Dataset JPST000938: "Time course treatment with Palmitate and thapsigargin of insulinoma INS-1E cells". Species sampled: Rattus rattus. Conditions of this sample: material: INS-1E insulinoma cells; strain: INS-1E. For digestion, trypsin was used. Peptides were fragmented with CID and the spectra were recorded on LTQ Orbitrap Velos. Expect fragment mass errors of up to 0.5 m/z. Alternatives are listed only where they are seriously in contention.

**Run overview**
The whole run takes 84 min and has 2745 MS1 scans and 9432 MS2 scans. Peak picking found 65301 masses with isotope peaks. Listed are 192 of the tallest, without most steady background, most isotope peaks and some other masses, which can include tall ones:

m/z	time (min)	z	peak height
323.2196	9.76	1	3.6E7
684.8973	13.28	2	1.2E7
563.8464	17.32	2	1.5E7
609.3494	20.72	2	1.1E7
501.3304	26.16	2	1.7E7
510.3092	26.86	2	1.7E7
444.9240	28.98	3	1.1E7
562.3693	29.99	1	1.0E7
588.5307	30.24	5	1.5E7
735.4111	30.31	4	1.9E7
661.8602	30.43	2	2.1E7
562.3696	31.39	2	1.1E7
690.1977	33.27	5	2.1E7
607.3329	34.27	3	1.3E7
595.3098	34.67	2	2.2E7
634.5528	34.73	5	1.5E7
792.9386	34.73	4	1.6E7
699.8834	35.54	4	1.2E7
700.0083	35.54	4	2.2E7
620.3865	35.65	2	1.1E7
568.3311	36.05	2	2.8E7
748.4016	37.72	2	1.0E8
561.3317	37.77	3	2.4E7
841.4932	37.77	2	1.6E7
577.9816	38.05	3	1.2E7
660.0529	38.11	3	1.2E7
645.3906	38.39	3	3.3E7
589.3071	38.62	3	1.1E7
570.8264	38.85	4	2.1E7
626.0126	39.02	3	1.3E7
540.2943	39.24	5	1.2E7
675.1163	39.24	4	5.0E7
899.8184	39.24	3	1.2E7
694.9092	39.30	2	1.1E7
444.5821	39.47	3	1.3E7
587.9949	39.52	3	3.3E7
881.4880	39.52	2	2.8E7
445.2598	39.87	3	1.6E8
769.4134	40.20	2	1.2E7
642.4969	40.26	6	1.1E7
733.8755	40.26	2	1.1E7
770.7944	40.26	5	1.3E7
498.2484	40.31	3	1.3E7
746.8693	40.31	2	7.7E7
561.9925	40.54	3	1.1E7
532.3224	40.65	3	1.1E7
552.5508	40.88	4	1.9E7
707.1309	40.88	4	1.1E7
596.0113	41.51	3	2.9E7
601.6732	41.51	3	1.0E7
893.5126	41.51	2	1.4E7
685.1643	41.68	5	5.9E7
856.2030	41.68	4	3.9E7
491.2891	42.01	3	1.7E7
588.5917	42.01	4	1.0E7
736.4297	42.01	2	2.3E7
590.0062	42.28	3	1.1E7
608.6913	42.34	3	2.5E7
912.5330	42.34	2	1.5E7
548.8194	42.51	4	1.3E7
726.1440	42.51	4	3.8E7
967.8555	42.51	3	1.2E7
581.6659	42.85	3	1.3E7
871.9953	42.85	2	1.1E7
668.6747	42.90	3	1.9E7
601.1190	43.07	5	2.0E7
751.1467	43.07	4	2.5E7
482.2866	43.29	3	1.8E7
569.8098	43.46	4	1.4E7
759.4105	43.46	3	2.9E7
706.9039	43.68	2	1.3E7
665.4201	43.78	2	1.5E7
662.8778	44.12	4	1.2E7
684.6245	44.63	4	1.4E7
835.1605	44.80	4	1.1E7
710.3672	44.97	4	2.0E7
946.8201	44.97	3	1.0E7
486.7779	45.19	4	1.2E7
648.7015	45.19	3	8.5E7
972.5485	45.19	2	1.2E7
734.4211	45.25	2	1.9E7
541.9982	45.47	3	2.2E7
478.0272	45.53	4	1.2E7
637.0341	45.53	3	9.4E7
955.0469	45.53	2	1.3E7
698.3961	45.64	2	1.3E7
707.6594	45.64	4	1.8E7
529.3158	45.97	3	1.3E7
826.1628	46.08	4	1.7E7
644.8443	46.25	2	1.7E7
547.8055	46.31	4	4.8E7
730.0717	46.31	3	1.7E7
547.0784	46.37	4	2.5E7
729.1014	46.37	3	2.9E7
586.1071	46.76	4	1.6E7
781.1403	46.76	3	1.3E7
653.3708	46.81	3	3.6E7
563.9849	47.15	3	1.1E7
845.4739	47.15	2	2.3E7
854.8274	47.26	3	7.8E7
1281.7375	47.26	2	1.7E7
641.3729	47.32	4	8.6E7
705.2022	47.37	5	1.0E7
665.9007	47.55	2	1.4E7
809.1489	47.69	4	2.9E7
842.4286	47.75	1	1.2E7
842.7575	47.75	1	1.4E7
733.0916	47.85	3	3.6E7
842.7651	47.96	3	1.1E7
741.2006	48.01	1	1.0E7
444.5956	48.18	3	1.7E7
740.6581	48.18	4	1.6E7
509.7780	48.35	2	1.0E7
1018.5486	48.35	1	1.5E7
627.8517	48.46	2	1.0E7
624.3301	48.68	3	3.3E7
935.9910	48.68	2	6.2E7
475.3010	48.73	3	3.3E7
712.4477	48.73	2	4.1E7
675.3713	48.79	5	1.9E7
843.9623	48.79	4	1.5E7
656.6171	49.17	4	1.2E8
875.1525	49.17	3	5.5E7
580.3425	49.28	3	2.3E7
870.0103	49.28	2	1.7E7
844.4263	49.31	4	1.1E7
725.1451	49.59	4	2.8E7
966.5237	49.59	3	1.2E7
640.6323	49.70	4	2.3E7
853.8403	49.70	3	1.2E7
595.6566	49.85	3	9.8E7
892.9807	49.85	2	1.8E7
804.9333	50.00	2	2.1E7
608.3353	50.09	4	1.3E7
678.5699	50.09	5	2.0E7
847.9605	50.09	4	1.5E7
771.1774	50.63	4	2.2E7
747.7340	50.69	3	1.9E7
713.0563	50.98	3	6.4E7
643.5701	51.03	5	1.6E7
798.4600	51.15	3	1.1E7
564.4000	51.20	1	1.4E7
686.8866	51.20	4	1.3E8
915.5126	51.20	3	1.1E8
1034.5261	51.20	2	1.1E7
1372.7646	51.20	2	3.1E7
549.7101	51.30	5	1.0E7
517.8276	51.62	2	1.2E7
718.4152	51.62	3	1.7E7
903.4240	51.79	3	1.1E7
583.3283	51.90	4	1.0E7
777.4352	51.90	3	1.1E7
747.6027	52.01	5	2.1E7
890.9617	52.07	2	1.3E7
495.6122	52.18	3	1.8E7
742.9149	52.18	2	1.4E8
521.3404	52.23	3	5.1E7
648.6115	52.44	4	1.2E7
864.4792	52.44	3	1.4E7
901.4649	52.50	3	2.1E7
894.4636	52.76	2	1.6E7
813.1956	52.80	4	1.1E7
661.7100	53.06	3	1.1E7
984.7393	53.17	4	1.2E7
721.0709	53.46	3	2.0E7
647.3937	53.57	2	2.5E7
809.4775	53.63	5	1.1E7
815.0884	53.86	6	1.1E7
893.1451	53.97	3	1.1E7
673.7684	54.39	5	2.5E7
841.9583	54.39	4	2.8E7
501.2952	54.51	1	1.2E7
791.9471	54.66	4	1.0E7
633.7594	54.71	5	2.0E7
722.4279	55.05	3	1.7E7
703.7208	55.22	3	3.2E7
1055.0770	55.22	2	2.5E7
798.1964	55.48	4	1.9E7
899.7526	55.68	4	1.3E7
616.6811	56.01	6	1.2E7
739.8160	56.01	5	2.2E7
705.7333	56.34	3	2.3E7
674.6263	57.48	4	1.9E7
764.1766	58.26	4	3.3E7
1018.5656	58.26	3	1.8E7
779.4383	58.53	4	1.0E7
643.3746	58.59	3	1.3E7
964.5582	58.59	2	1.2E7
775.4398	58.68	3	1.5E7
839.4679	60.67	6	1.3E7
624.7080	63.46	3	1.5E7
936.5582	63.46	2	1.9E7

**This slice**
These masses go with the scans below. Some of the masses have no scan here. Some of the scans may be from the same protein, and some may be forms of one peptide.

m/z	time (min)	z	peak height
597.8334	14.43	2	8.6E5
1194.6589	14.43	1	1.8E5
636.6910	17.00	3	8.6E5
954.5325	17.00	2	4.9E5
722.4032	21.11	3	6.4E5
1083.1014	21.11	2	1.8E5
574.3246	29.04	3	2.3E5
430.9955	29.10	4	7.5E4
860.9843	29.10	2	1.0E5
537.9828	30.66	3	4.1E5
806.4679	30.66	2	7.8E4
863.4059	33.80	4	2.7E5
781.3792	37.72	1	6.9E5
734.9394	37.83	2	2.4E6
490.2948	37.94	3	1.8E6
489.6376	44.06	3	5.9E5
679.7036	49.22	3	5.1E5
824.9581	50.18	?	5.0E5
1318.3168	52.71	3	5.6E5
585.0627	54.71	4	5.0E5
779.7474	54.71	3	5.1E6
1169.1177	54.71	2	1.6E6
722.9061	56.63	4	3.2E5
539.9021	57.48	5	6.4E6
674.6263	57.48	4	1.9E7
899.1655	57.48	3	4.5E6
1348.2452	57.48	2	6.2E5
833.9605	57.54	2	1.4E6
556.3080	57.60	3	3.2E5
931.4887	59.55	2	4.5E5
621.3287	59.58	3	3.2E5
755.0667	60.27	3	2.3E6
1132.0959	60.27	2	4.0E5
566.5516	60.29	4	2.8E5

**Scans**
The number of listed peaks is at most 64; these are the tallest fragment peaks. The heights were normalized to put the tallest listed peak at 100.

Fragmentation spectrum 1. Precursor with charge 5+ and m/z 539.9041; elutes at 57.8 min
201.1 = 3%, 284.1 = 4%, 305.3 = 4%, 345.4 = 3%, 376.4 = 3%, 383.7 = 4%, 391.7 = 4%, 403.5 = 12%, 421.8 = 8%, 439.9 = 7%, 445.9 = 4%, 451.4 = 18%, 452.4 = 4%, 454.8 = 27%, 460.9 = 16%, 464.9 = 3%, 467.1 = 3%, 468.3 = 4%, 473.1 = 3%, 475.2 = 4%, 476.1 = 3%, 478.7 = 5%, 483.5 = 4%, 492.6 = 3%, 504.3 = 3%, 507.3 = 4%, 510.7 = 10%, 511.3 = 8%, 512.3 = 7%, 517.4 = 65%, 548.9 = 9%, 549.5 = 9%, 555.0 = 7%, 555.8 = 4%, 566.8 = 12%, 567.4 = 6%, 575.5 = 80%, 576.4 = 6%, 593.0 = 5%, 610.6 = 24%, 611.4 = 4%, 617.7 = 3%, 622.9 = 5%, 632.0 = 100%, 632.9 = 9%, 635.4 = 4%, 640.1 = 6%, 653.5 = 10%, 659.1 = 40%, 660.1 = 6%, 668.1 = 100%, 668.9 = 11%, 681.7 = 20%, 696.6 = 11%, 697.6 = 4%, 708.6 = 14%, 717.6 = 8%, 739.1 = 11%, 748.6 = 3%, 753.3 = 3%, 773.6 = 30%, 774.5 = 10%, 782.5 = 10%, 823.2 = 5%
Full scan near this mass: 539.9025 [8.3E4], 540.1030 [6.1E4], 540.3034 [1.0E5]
Ion assignments: {"y1": 451.4, "y4^2+": 403.5, "y5^2+": 460.9, "y6^2+": 517.4, "y7^2+": 566.8, "y8^2+": 610.6, "y9^2+": 668.1, "y10^2+": 717.6, "b8^2+": 575.5, "b9^2+": 632.0, "b10^2+": 681.7, "b11^2+": 739.1, "b12^2+": 782.5, "y9-H2O^2+": 659.1, "y10-H2O^2+": 708.6, "y1 iso1": 452.4}
Ranked matches:
* [iTRAQ8plex]-GHYTEGAELVDSVLDVVRK[iTRAQ8plex] | secure

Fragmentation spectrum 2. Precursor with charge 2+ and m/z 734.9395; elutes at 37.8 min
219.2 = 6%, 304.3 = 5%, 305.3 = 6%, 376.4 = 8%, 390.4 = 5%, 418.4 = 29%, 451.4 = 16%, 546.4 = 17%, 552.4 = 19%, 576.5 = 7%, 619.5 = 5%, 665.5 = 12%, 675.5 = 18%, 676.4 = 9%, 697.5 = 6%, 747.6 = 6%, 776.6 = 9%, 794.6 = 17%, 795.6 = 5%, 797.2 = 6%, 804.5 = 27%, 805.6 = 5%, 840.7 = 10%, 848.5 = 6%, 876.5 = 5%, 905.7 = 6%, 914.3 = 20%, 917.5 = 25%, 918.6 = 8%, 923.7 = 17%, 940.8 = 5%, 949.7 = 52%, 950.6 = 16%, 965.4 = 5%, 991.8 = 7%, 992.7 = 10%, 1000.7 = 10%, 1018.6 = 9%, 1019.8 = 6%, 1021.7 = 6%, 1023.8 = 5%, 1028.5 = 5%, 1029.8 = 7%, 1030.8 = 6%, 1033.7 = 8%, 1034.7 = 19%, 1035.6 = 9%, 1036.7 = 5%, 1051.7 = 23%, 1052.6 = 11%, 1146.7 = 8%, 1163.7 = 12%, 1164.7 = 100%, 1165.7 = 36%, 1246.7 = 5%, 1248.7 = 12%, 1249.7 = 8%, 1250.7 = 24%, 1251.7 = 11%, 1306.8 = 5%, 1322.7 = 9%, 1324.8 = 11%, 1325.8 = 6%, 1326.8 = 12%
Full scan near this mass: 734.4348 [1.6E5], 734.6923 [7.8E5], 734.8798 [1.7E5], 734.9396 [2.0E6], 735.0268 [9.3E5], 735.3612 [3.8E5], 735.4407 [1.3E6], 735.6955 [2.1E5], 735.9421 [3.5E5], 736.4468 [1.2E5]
Ion assignments: {"y1": 451.4, "y2": 552.4, "y3": 665.5, "y4": 794.6, "y5": 923.7, "y6": 1051.7, "b1": 418.4, "b2": 546.4, "b3": 675.5, "b4": 804.5, "b5": 917.5, "b6": 1018.6, "y4-H2O": 776.6, "y5-H2O": 905.7, "y6-H2O": 1033.7, "y6-NH3": 1034.7, "b6-H2O": 1000.7, "a1": 390.4, "b3 iso1": 676.4, "y4 iso1": 795.6, "b4 iso1": 805.6, "b5 iso1": 918.6, "b6 iso1": 1019.8, "y6-NH3 iso1": 1035.6, "y6 iso1": 1052.6}
Ranked matches:
* [iTRAQ8plex]-LQEEITK[iTRAQ8plex] | probable
* [iTRAQ8plex]-LQEELTK[iTRAQ8plex] | outside chance

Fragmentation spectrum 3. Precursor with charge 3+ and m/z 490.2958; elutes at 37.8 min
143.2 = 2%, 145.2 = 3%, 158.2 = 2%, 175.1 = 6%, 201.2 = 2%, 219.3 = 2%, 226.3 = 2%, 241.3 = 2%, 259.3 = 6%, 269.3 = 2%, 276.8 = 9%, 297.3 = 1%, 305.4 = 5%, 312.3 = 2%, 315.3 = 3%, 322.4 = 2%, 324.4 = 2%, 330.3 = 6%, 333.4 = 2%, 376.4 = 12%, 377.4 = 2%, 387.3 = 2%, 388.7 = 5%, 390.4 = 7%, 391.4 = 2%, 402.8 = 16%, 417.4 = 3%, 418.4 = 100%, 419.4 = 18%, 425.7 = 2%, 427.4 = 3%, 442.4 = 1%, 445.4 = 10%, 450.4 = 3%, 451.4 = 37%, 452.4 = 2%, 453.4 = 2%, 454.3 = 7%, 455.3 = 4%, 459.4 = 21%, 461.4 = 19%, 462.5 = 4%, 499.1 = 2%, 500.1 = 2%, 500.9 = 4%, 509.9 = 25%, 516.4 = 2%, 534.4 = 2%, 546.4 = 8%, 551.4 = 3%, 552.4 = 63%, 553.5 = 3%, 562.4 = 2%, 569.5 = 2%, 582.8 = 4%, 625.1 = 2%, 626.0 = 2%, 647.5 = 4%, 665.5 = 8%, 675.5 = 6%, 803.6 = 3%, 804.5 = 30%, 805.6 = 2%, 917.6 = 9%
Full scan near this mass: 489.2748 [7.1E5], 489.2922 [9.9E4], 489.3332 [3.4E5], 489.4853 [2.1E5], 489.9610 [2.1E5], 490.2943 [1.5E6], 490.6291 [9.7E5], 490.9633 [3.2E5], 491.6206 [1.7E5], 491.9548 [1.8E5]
Same neutral mass as scan 2, at another charge and at about the same time. Recurring here: scan 2's b1, b2, b3, b4, b5, y1, y2 and y3.
Ion assignments: {"y1": 451.4, "y2": 552.4, "y2^2+": 276.8, "y3": 665.5, "y3^2+": 333.4, "b1": 418.4, "b2": 546.4, "b3": 675.5, "b4": 804.5, "b4^2+": 402.8, "b5": 917.6, "b5^2+": 459.4, "b6^2+": 509.9, "y2-H2O": 534.4, "b5-H2O^2+": 450.4, "b6-H2O^2+": 500.9, "a1": 390.4, "b1 iso1": 419.4, "y1 iso1": 452.4, "y2 iso1": 553.5, "b4 iso1": 805.6}
Ranked matches:
* [iTRAQ8plex]-LQEEITK[iTRAQ8plex] | probable
* [iTRAQ8plex]-LQEELTK[iTRAQ8plex] | outside chance

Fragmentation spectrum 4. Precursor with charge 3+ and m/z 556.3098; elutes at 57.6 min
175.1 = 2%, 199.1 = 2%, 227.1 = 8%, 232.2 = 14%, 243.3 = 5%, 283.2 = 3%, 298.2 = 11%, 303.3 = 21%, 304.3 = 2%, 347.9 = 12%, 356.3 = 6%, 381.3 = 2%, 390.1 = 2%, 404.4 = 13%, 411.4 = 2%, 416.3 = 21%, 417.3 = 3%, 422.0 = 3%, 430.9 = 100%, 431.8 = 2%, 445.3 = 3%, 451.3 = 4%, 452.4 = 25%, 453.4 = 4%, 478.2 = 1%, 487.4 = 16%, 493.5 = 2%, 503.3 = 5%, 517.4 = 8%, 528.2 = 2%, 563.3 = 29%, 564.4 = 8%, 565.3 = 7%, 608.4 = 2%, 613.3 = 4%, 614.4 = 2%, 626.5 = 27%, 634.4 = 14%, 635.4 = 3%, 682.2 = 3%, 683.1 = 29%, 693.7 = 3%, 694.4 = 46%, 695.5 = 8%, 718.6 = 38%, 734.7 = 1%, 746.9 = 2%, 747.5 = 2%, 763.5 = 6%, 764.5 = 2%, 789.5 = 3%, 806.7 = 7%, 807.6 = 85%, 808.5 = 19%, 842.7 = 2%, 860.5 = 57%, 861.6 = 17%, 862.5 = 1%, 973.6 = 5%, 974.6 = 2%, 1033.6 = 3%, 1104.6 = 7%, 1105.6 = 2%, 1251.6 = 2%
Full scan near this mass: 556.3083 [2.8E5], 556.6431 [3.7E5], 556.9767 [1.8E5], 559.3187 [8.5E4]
Ion assignments: {"y1": 175.1, "y2": 232.2, "y3": 303.3, "y4": 416.3, "y5": 563.3, "y6": 634.4, "y7": 763.5, "y8": 860.5, "y8^2+": 430.9, "y9": 973.6, "y9^2+": 487.4, "y11^2+": 608.4, "b1": 452.4, "b3": 694.4, "b3^2+": 347.9, "b4": 807.6, "b4^2+": 404.4, "b6": 1033.6, "b6^2+": 517.4, "b7": 1104.6, "b8": 1251.6, "b8^2+": 626.5, "b9^2+": 683.1, "b10^2+": 718.6, "b4-H2O": 789.5, "y4 iso1": 417.3, "b1 iso1": 453.4, "y5 iso1": 564.4, "y6 iso1": 635.4, "b3 iso1": 695.5, "y7 iso1": 764.5, "b4 iso1": 808.5, "y8 iso1": 861.6, "y9 iso1": 974.6, "b7 iso1": 1105.6}
Ranked matches:
* [iTRAQ8plex]-M[Oxidation]LELPEAFLAGR | secure

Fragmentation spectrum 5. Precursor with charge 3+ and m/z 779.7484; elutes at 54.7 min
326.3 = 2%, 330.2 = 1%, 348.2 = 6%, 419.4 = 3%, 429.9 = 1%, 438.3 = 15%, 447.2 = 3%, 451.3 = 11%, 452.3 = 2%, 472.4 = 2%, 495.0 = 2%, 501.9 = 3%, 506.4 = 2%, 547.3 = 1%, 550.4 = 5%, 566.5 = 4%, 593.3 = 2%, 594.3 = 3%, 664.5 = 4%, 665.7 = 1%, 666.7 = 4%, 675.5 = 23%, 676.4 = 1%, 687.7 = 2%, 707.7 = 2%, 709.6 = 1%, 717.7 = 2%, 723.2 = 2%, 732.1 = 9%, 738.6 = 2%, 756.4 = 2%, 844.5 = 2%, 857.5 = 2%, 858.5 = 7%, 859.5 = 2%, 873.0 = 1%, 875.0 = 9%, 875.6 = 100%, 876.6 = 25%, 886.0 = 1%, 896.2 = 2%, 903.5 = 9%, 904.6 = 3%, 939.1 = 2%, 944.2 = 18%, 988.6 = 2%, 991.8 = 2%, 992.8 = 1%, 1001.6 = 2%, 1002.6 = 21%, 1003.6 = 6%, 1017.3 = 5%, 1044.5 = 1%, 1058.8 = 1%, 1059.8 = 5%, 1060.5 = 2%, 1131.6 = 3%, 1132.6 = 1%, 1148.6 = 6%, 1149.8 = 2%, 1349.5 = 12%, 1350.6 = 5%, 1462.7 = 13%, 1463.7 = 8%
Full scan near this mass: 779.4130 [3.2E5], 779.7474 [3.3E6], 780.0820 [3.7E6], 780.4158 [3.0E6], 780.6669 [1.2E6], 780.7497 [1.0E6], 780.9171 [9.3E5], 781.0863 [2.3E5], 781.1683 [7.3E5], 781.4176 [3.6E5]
Ion assignments: {"y1": 451.3, "y2": 550.4, "y3": 664.5, "y5": 875.6, "y5^2+": 438.3, "b1": 419.4, "b2": 506.4, "b3": 593.3, "b4": 756.4, "b5": 903.5, "b6": 1002.6, "b7": 1131.6, "b7^2+": 566.5, "b8": 1349.5, "b8^2+": 675.5, "b9": 1462.7, "b9^2+": 732.1, "b13^2+": 944.2, "y5-NH3": 858.5, "y1 iso1": 452.3, "y3 iso1": 665.7, "y5-NH3 iso1": 859.5, "y5 iso1": 876.6, "b5 iso1": 904.6, "b6 iso1": 1003.6, "b7 iso1": 1132.6, "b8 iso1": 1350.6, "b9 iso1": 1463.7}
Ranked matches:
* [iTRAQ8plex]-NSSYFVEW[Dioxidation]IPNNVK[iTRAQ8plex] | probable

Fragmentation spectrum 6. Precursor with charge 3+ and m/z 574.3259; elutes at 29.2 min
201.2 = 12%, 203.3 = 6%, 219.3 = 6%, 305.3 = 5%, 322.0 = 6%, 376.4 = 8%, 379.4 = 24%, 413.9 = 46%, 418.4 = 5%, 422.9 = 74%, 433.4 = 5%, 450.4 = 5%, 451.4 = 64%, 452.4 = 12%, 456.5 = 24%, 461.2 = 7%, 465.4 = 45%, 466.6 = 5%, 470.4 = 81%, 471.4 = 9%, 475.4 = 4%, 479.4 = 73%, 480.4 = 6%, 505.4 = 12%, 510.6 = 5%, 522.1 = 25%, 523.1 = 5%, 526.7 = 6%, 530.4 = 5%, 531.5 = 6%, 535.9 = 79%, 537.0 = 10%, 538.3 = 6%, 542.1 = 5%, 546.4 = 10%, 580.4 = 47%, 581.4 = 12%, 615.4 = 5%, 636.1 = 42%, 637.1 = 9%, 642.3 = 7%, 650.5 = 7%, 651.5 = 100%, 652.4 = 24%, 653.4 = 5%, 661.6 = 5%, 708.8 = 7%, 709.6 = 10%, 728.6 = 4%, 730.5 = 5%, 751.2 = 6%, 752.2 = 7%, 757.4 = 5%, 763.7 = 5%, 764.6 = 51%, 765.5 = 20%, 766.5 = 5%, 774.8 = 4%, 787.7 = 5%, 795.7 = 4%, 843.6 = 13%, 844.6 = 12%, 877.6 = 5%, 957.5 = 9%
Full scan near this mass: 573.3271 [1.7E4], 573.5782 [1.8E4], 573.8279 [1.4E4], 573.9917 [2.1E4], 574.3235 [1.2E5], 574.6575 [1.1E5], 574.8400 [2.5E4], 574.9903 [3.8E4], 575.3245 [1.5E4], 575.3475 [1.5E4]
Ion assignments: {"y1": 451.4, "y2": 580.4, "y3": 651.5, "y4": 764.6, "y5": 877.6, "b1": 376.4, "b2": 505.4, "b3": 642.3, "b4": 757.4, "b4^2+": 379.4, "b5^2+": 422.9, "b6": 957.5, "b6^2+": 479.4, "b7^2+": 535.9, "b9^2+": 636.1, "y1-H2O": 433.4, "b5-H2O^2+": 413.9, "b6-H2O^2+": 470.4, "y1 iso1": 452.4, "y2 iso1": 581.4, "y3 iso1": 652.4, "y4 iso1": 765.5}
Ranked matches:
* [iTRAQ8plex]-AEHDSILAEK[iTRAQ8plex] | secure

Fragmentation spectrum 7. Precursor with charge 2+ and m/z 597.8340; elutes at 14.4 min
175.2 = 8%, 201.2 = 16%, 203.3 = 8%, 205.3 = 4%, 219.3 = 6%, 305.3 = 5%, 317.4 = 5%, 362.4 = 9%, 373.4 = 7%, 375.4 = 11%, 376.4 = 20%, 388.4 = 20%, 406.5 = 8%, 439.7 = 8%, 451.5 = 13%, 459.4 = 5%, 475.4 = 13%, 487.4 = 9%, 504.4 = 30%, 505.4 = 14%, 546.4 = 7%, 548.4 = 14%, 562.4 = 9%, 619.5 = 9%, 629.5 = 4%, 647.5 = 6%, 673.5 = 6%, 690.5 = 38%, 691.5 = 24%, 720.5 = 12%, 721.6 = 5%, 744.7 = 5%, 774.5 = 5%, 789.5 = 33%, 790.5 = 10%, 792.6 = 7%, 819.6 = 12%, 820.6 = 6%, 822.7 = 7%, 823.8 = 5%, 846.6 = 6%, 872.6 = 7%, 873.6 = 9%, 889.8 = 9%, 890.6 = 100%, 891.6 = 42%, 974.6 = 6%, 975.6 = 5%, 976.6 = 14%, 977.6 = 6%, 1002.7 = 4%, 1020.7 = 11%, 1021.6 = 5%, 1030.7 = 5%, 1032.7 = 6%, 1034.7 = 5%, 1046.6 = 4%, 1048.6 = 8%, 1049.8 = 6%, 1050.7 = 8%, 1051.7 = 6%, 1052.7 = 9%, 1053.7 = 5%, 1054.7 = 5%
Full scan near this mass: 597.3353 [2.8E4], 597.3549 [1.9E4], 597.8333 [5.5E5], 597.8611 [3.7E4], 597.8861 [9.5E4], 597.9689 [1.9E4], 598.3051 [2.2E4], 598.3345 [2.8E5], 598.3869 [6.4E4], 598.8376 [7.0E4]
Ion assignments: {"y1": 175.2, "y4": 504.4, "y5^2+": 317.4, "y6": 690.5, "y7": 789.5, "b1": 406.5, "b2": 505.4, "b3": 562.4, "b4": 691.5, "b5": 792.6, "b7": 1020.7, "b2-H2O": 487.4, "b5-H2O": 774.5, "b6-H2O": 873.6, "b7-H2O": 1002.7, "y7 iso1": 790.5, "b7 iso1": 1021.6}
Ranked matches:
* [iTRAQ8plex]-TVGETVER | secure

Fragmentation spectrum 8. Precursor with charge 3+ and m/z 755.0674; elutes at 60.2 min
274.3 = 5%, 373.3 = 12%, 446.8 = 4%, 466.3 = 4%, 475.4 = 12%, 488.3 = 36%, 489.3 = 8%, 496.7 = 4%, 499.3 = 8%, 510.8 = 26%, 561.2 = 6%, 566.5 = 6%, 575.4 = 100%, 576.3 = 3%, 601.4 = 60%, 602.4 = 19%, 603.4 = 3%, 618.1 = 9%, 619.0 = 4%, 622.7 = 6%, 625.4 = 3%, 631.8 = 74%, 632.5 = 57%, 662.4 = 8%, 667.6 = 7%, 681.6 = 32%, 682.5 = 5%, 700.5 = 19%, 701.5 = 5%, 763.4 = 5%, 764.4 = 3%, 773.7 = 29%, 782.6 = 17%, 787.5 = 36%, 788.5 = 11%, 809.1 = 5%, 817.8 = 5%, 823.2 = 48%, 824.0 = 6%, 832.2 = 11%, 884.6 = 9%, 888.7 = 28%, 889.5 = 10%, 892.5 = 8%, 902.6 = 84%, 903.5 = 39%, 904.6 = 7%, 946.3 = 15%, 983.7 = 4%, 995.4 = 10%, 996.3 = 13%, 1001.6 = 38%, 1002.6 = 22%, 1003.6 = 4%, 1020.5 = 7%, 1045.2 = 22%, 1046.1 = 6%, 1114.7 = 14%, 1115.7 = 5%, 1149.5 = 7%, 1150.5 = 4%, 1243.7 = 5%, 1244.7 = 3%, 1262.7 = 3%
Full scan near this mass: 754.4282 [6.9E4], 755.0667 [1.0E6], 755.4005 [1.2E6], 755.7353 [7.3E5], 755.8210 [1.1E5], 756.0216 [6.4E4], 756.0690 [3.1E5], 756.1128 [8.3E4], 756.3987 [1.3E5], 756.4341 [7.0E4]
Compared with scan 1, the neutral mass is about 432.30 Da lighter. The peaks in common include scan 1's b8^2+, b9^2+, b10^2+ and b12^2+.
Ion assignments: {"y2": 274.3, "y3": 373.3, "y4": 488.3, "y5": 601.4, "y6": 700.5, "y7": 787.5, "y8": 902.6, "y9": 1001.6, "y10": 1114.7, "y11": 1243.7, "b2": 499.3, "b3": 662.4, "b4": 763.4, "b5": 892.5, "b5^2+": 446.8, "b6^2+": 475.4, "b7": 1020.5, "b7^2+": 510.8, "b8": 1149.5, "b8^2+": 575.4, "b9": 1262.7, "b9^2+": 631.8, "b10^2+": 681.6, "b12^2+": 782.6, "b13^2+": 832.2, "b14^2+": 888.7, "b15^2+": 946.3, "b16^2+": 995.4, "b17^2+": 1045.2, "y8-H2O": 884.6, "b12-H2O^2+": 773.7, "b13-H2O^2+": 823.2, "y4 iso1": 489.3, "y5 iso1": 602.4, "y6 iso1": 701.5, "y7 iso1": 788.5, "y8 iso1": 903.5, "y10 iso1": 1115.7, "b8 iso1": 1150.5}
Ranked matches:
* [iTRAQ8plex]-GHYTEGAELVDSVLDVVR | secure

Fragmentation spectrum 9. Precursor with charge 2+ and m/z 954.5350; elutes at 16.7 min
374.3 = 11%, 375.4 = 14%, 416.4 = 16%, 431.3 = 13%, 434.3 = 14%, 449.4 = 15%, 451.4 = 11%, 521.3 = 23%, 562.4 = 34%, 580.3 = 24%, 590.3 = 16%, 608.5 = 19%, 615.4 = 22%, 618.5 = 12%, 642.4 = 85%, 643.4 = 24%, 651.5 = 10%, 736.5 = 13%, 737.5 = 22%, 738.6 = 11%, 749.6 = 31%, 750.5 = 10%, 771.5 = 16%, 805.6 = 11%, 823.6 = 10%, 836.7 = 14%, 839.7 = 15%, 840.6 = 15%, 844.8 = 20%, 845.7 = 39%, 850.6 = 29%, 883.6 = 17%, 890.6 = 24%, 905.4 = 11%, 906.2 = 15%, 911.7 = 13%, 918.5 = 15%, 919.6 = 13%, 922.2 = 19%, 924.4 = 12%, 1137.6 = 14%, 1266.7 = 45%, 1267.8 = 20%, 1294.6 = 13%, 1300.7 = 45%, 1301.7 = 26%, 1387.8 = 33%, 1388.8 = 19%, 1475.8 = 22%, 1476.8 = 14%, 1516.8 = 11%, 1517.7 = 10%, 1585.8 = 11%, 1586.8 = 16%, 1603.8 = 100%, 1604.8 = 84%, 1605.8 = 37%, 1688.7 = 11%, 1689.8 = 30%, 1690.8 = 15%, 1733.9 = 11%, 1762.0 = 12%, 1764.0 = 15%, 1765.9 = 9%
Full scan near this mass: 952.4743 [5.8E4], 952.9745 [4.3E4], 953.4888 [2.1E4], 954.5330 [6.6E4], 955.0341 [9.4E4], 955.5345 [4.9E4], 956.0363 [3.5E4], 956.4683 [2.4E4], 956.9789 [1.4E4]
Ion assignments: {"y3": 416.4, "y5": 642.4, "y6": 771.5, "y8": 1300.7, "y9": 1387.8, "y10": 1516.8, "b2": 521.3, "b3": 608.5, "b5": 1137.6, "b6": 1266.7, "b10": 1733.9, "b3-H2O": 590.3, "b8-NH3": 1475.8, "a3": 580.3, "y5 iso1": 643.4, "b6 iso1": 1267.8, "y8 iso1": 1301.7, "y9 iso1": 1388.8, "b8-NH3 iso1": 1476.8, "y10 iso1": 1517.7}
Ranked matches:
* [iTRAQ8plex]-SESPK[iTRAQ8plex]EPEQLR | secure

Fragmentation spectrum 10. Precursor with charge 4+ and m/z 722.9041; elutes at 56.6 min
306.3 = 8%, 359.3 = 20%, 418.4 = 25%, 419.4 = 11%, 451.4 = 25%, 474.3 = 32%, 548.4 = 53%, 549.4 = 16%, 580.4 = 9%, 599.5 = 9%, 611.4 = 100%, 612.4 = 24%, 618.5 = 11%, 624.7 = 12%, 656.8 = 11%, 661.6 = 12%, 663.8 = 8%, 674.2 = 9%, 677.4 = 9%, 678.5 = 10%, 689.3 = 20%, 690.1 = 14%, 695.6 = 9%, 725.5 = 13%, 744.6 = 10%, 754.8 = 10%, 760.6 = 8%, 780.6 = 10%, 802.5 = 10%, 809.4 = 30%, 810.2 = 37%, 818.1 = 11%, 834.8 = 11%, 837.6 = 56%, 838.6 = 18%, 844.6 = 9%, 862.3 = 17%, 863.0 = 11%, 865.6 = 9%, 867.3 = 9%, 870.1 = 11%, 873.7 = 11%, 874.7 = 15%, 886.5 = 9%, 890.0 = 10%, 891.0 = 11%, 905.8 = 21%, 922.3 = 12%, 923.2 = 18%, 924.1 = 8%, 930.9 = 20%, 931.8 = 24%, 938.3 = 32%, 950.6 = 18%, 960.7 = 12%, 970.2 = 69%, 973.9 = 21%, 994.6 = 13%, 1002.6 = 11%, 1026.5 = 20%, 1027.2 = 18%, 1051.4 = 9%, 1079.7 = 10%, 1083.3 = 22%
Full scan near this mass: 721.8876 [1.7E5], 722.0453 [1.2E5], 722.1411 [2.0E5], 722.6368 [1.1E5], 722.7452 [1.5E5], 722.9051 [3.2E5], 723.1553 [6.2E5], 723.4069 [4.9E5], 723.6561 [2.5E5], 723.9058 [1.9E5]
Ion assignments: {"y3": 359.3, "y4": 474.3, "y5": 611.4, "y5^2+": 306.3, "y7": 837.6, "y8": 950.6, "y9": 1079.7, "b1": 418.4, "b3": 618.5, "b5^2+": 599.5, "b10^2+": 870.1, "b12^2+": 970.2, "b13^2+": 1026.5, "b14^2+": 1083.3, "b11^2+ or b19^3+": 905.8, "y5 iso1": 612.4, "y7 iso1": 838.6}
Ranked matches:
* [iTRAQ8plex]-LSIM[Oxidation]K[iTRAQ8plex]DEPEAAELILHDALR | secure

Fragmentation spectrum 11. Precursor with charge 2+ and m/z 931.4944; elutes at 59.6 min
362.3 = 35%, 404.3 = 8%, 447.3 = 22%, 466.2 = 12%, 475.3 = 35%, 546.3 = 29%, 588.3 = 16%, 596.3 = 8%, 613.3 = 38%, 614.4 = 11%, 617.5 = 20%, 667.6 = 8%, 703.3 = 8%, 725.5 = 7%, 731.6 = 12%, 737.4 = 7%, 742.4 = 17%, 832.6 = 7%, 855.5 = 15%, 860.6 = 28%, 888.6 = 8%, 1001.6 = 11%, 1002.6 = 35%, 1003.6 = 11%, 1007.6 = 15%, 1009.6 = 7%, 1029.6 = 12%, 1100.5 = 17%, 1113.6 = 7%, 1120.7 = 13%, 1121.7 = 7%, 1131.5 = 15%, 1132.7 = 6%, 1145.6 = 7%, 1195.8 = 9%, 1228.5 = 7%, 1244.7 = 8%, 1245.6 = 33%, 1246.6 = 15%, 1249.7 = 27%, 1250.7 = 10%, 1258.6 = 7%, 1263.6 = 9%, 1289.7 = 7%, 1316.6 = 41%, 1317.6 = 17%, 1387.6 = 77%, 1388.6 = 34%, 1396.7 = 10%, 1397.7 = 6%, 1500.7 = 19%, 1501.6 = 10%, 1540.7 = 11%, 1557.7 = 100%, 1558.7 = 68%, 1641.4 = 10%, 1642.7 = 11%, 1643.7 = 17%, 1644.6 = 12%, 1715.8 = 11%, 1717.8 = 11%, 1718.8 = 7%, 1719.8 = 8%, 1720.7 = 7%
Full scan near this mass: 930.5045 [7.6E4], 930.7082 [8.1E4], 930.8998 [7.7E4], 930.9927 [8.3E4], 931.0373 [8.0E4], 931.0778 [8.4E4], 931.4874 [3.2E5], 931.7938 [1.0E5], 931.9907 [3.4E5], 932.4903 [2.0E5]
Ion assignments: {"y4": 466.2, "y5": 613.3, "y6": 742.4, "y7": 855.5, "y8": 1002.6, "y9": 1131.5, "y10": 1245.6, "y11": 1316.6, "y12": 1387.6, "y13": 1500.7, "b1": 362.3, "b2": 475.3, "b3": 546.3, "b4": 617.5, "b5": 731.6, "b6": 860.6, "b7": 1007.6, "b8": 1120.7, "b9": 1249.7, "b10": 1396.7, "b12": 1540.7, "y5-NH3": 596.3, "y6-NH3": 725.5, "y9-H2O": 1113.6, "y10-NH3": 1228.5, "a2": 447.3, "a6": 832.6, "y5 iso1": 614.4, "y8 iso1": 1003.6, "b8 iso1": 1121.7, "y9 iso1": 1132.7, "y10 iso1": 1246.6, "b9 iso1": 1250.7, "y11 iso1": 1317.6, "y12 iso1": 1388.6, "b10 iso1": 1397.7, "y13 iso1": 1501.6}
Ranked matches:
* [iTRAQ8plex]-GIAANEFLEFGSFR | secure

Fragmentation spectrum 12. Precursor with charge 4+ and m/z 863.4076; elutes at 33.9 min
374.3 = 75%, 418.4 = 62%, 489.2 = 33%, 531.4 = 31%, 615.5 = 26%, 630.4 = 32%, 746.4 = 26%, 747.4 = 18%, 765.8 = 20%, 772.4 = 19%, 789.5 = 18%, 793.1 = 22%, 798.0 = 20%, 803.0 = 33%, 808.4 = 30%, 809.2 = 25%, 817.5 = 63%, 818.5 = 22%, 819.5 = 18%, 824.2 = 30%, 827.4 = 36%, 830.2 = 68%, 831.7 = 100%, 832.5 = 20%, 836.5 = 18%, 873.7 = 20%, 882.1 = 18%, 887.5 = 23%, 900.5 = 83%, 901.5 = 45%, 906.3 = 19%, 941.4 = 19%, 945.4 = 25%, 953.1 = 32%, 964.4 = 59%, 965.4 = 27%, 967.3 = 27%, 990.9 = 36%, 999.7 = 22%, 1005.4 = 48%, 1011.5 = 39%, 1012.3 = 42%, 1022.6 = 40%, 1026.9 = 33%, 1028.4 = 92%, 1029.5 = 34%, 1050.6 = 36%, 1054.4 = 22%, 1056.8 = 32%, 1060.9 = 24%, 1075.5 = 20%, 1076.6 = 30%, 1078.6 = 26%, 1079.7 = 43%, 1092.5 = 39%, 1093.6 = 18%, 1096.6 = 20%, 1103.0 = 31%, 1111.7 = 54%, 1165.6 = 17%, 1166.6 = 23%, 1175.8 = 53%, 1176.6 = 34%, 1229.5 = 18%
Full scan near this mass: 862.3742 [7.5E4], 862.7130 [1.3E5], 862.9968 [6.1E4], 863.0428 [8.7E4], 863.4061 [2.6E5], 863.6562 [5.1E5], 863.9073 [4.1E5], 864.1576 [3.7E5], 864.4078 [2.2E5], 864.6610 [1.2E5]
Ion assignments: {"y3": 374.3, "y4": 489.2, "y6": 746.4, "y7": 817.5, "y8": 964.4, "y9": 1092.5, "y10": 1229.5, "y10^2+": 615.5, "y13^2+": 772.4, "b1": 418.4, "b2": 531.4, "b3": 630.4, "b11^2+": 798.0, "b17^2+": 1111.7, "y9-NH3": 1075.5, "b13^2+ or y23-H2O^3+": 906.3, "b22^3+ or b14-H2O^2+": 945.4, "y7 iso1": 818.5, "y8 iso1": 965.4, "y9 iso1": 1093.6}
Ranked matches:
* [iTRAQ8plex]-LLVSM[Oxidation]C[Carbamidomethyl]QGNRDESPSINHQM[Oxidation]AQEDAQR | secure

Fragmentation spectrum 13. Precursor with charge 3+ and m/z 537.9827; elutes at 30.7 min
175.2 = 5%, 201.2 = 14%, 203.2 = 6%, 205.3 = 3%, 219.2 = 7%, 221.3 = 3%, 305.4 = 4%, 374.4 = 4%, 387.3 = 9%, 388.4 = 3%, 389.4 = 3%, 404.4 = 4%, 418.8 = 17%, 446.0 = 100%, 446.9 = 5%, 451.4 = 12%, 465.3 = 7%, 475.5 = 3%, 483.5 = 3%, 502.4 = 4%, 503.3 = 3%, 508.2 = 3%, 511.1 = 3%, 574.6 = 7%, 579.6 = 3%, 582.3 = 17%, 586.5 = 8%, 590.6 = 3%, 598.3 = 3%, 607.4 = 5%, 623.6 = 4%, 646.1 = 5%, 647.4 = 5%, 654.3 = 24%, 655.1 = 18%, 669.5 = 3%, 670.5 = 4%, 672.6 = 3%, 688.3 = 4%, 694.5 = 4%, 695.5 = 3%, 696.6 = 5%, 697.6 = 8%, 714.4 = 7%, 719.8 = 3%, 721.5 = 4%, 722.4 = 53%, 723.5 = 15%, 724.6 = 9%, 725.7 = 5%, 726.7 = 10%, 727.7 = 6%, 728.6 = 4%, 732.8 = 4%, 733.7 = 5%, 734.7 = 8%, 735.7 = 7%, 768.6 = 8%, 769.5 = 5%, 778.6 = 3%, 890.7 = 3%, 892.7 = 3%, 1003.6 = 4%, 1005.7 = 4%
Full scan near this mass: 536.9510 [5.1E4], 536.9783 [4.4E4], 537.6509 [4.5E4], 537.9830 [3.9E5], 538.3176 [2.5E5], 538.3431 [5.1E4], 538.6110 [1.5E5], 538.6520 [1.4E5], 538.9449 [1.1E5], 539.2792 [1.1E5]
Ion assignments: {"y1": 175.2, "y5": 890.7, "y5^2+": 446.0, "y8^2+": 574.6, "b1": 465.3, "b4": 722.4, "b4 iso1": 723.5}
Ranked matches:
* [iTRAQ8plex]-C[Carbamidomethyl]AADLGLK[iTRAQ8plex]R | secure

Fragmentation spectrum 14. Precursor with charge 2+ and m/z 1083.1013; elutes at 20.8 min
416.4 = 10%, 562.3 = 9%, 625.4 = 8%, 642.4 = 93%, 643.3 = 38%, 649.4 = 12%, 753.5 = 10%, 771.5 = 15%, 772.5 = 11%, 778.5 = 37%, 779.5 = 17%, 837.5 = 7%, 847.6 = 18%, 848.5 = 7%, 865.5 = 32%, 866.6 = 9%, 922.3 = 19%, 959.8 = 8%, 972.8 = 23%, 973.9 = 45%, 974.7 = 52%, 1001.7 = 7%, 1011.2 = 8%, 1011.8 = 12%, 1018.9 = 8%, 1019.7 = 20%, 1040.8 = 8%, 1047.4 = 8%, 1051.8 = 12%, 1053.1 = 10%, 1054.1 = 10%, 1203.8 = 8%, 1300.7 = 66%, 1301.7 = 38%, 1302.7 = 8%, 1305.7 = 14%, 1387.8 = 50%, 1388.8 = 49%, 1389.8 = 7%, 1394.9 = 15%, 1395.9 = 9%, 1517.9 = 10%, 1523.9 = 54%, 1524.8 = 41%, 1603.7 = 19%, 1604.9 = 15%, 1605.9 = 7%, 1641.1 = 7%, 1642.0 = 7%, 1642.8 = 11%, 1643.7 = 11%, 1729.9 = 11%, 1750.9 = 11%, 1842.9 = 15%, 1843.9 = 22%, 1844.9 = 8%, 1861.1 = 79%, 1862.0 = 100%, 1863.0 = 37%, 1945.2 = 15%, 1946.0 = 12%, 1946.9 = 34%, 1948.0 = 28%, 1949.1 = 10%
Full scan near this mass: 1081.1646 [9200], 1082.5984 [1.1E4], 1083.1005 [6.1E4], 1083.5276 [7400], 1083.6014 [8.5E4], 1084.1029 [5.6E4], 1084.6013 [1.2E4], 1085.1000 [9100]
Relative to scan 9, this peptide measures about 257.13 Da heavier. Shared peaks include that scan's y3, y5, y6, y8 and y9. Shifted by that mass: scan 9's b2 to 778.5 (b4 here), b3 to 865.5 (b5 here), b5 to 1394.9 (b7 here), b6 to 1523.9 (b8 here).
Ion assignments: {"y3": 416.4, "y5": 642.4, "y6": 771.5, "y7": 1203.8, "y8": 1300.7, "y9": 1387.8, "y12^2+": 1018.9, "b2": 562.3, "b3": 649.4, "b4": 778.5, "b5": 865.5, "b7": 1394.9, "b8": 1523.9, "y5-NH3": 625.4, "b5-H2O": 847.6, "a5": 837.5, "y6-H2O or b8-H2O^2+": 753.5, "y5 iso1": 643.3, "b4 iso1": 779.5, "b5 iso1": 866.6, "y8 iso1": 1301.7, "y9 iso1": 1388.8, "b7 iso1": 1395.9, "b8 iso1": 1524.8}
Ranked matches:
* [Acetyl]-SK[iTRAQ8plex]SESPK[iTRAQ8plex]EPEQLR | secure

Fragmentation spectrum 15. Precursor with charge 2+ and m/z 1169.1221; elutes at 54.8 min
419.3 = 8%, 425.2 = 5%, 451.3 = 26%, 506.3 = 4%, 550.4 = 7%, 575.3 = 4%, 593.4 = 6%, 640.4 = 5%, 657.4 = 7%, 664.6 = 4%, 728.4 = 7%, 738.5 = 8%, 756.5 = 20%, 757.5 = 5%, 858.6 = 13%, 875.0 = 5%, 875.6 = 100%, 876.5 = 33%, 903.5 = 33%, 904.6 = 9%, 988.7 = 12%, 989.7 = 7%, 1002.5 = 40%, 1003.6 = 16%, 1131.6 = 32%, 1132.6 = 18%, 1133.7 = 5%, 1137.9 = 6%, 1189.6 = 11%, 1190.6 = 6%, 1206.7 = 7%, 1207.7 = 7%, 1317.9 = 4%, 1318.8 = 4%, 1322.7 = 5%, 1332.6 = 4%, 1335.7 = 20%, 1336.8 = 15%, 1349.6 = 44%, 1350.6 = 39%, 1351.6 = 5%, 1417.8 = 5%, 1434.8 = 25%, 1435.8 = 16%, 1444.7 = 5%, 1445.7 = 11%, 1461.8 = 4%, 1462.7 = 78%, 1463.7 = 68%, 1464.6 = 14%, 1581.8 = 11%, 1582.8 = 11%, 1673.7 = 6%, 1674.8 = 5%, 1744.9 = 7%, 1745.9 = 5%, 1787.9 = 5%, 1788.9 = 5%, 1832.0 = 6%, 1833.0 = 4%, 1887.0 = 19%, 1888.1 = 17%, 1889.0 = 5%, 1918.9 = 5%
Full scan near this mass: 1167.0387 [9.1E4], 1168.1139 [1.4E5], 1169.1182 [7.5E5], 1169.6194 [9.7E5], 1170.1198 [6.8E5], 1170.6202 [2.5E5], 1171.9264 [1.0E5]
Same neutral mass as scan 5, in a different charge state and at about the same time. The peaks in common include scan 5's b6, b7, b8, b9, y1, y2, y3 and y5.
Ion assignments: {"y1": 451.3, "y2": 550.4, "y3": 664.6, "y5": 875.6, "y6": 988.7, "y7": 1206.7, "y8": 1335.7, "y9": 1434.8, "y10": 1581.8, "y11": 1744.9, "y12": 1832.0, "y13": 1918.9, "b1": 419.3, "b2": 506.3, "b3": 593.4, "b4": 756.5, "b5": 903.5, "b6": 1002.5, "b7": 1131.6, "b8": 1349.6, "b9": 1462.7, "b11": 1673.7, "b12": 1787.9, "b13": 1887.0, "y5-NH3": 858.6, "y7-NH3": 1189.6, "y9-NH3": 1417.8, "b3-H2O": 575.3, "b4-H2O": 738.5, "b8-NH3": 1332.6, "b9-H2O": 1444.7, "b9-NH3": 1445.7, "a4": 728.4, "b4 iso1": 757.5, "y5 iso1": 876.5, "b5 iso1": 904.6, "y6 iso1": 989.7, "b6 iso1": 1003.6, "b7 iso1": 1132.6, "y7-NH3 iso1": 1190.6, "y7 iso1": 1207.7, "y8 iso1": 1336.8, "b8 iso1": 1350.6, "y9 iso1": 1435.8, "b9 iso1": 1463.7, "y10 iso1": 1582.8, "b11 iso1": 1674.8, "y11 iso1": 1745.9, "b12 iso1": 1788.9, "y12 iso1": 1833.0, "b13 iso1": 1888.1}
Ranked matches:
* [iTRAQ8plex]-NSSYFVEW[Dioxidation]IPNNVK[iTRAQ8plex] | probable

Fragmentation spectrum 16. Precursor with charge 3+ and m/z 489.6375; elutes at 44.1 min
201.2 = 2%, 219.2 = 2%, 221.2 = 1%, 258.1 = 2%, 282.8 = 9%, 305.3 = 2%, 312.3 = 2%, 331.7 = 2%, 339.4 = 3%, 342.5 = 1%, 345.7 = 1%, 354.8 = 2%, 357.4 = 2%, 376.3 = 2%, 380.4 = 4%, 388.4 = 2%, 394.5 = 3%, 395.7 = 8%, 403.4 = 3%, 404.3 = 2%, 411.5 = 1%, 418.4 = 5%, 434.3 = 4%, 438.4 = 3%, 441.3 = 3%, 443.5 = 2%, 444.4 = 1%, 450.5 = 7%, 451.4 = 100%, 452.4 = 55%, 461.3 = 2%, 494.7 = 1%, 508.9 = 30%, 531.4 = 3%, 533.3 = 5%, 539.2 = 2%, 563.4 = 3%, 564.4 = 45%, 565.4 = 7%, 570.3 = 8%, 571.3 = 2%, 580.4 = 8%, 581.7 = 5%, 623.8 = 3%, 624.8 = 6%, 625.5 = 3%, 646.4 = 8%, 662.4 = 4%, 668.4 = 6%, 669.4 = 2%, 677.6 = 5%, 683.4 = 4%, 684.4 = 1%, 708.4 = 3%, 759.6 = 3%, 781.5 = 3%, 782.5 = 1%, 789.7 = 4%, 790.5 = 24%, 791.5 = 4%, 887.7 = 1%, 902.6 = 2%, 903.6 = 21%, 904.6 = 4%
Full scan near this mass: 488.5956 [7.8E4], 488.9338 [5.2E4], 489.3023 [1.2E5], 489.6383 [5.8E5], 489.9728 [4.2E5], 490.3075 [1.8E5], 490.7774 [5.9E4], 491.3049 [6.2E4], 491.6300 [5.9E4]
Ion assignments: {"y1": 451.4, "y2": 564.4, "y2^2+": 282.8, "y3": 677.6, "y4^2+": 403.4, "b2": 533.3, "b3": 662.4, "b4": 790.5, "b4^2+": 395.7, "b5": 903.6, "b6^2+": 508.9, "y2 iso1": 565.4, "b4 iso1": 791.5, "b5 iso1": 904.6}
Ranked matches:
* [iTRAQ8plex]-EVEQLIK[iTRAQ8plex] | favoured
* [iTRAQ8plex]-EDLQILK[iTRAQ8plex] | outside chance

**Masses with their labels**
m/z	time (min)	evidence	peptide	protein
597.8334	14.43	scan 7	[iTRAQ8plex]-TVGETVER	Tars1
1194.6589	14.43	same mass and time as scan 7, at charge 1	[iTRAQ8plex]-TVGETVER	Tars1
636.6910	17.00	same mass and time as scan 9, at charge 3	[iTRAQ8plex]-SESPK[iTRAQ8plex]EPEQLR	Hnrnpa1
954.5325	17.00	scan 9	[iTRAQ8plex]-SESPK[iTRAQ8plex]EPEQLR	Hnrnpa1
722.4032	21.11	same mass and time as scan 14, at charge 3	[Acetyl]-SK[iTRAQ8plex]SESPK[iTRAQ8plex]EPEQLR	Hnrnpa1
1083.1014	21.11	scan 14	[Acetyl]-SK[iTRAQ8plex]SESPK[iTRAQ8plex]EPEQLR	Hnrnpa1
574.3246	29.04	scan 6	[iTRAQ8plex]-AEHDSILAEK[iTRAQ8plex]	Tars1
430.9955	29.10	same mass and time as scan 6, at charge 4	[iTRAQ8plex]-AEHDSILAEK[iTRAQ8plex]	Tars1
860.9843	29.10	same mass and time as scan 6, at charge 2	[iTRAQ8plex]-AEHDSILAEK[iTRAQ8plex]	Tars1
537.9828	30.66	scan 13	[iTRAQ8plex]-C[Carbamidomethyl]AADLGLK[iTRAQ8plex]R	Hint1
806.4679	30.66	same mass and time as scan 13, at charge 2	[iTRAQ8plex]-C[Carbamidomethyl]AADLGLK[iTRAQ8plex]R	Hint1
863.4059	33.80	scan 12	[iTRAQ8plex]-LLVSM[Oxidation]C[Carbamidomethyl]QGNRDESPSINHQM[Oxidation]AQEDAQR	Anxa7
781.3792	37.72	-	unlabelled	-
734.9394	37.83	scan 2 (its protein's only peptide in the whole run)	[iTRAQ8plex]-LQEEITK[iTRAQ8plex]	Usp14 (rests on one peptide)
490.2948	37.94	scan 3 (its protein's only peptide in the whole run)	[iTRAQ8plex]-LQEEITK[iTRAQ8plex]	Usp14 (rests on one peptide)
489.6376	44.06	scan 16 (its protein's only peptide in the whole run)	[iTRAQ8plex]-EVEQLIK[iTRAQ8plex] (uncertain)	Psma4, if the peptide is right (rests on one peptide)
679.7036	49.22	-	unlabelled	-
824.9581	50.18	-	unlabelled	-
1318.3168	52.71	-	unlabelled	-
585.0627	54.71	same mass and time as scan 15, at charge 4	[iTRAQ8plex]-NSSYFVEW[Dioxidation]IPNNVK[iTRAQ8plex]	Tubb5 (or a close relative)
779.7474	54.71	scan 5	[iTRAQ8plex]-NSSYFVEW[Dioxidation]IPNNVK[iTRAQ8plex]	Tubb5 (or a close relative)
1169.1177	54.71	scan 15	[iTRAQ8plex]-NSSYFVEW[Dioxidation]IPNNVK[iTRAQ8plex]	Tubb5 (or a close relative)
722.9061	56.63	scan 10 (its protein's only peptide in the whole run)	[iTRAQ8plex]-LSIM[Oxidation]K[iTRAQ8plex]DEPEAAELILHDALR	Ttc19 (rests on one peptide)
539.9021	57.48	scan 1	[iTRAQ8plex]-GHYTEGAELVDSVLDVVRK[iTRAQ8plex]	Tubb5 (or a close relative)
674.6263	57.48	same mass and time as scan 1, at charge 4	[iTRAQ8plex]-GHYTEGAELVDSVLDVVRK[iTRAQ8plex]	Tubb5 (or a close relative)
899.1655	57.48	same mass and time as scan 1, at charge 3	[iTRAQ8plex]-GHYTEGAELVDSVLDVVRK[iTRAQ8plex]	Tubb5 (or a close relative)
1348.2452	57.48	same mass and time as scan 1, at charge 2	[iTRAQ8plex]-GHYTEGAELVDSVLDVVRK[iTRAQ8plex]	Tubb5 (or a close relative)
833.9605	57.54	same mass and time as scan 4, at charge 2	[iTRAQ8plex]-M[Oxidation]LELPEAFLAGR	Ddc
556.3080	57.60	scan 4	[iTRAQ8plex]-M[Oxidation]LELPEAFLAGR	Ddc
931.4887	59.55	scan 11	[iTRAQ8plex]-GIAANEFLEFGSFR	Mpp1
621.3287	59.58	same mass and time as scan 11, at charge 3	[iTRAQ8plex]-GIAANEFLEFGSFR	Mpp1
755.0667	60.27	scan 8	[iTRAQ8plex]-GHYTEGAELVDSVLDVVR	Tubb5 (or a close relative)
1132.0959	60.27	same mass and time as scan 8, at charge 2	[iTRAQ8plex]-GHYTEGAELVDSVLDVVR	Tubb5 (or a close relative)
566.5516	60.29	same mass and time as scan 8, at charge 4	[iTRAQ8plex]-GHYTEGAELVDSVLDVVR	Tubb5 (or a close relative)

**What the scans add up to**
- Scans 1, 5, 8 and 15: 3 peptides of Tubulin beta-5 chain (Tubb5, P69897, Rattus norvegicus). These scans cover residues 104-122 and 337-350 of its 444 residues. Each could also come from a close relative.
- Scans 6 and 7: 2 peptides of Threonine--tRNA ligase 1, cytoplasmic (Tars1, Q5XHY5, Rattus norvegicus). These scans cover residues 38-47 and 672-679 of its 695 residues.
- Scans 9 and 14: 2 peptides of Heterogeneous nuclear ribonucleoprotein A1 (Hnrnpa1, P04256, Rattus norvegicus). These scans cover residues 2-14 of its 320 residues.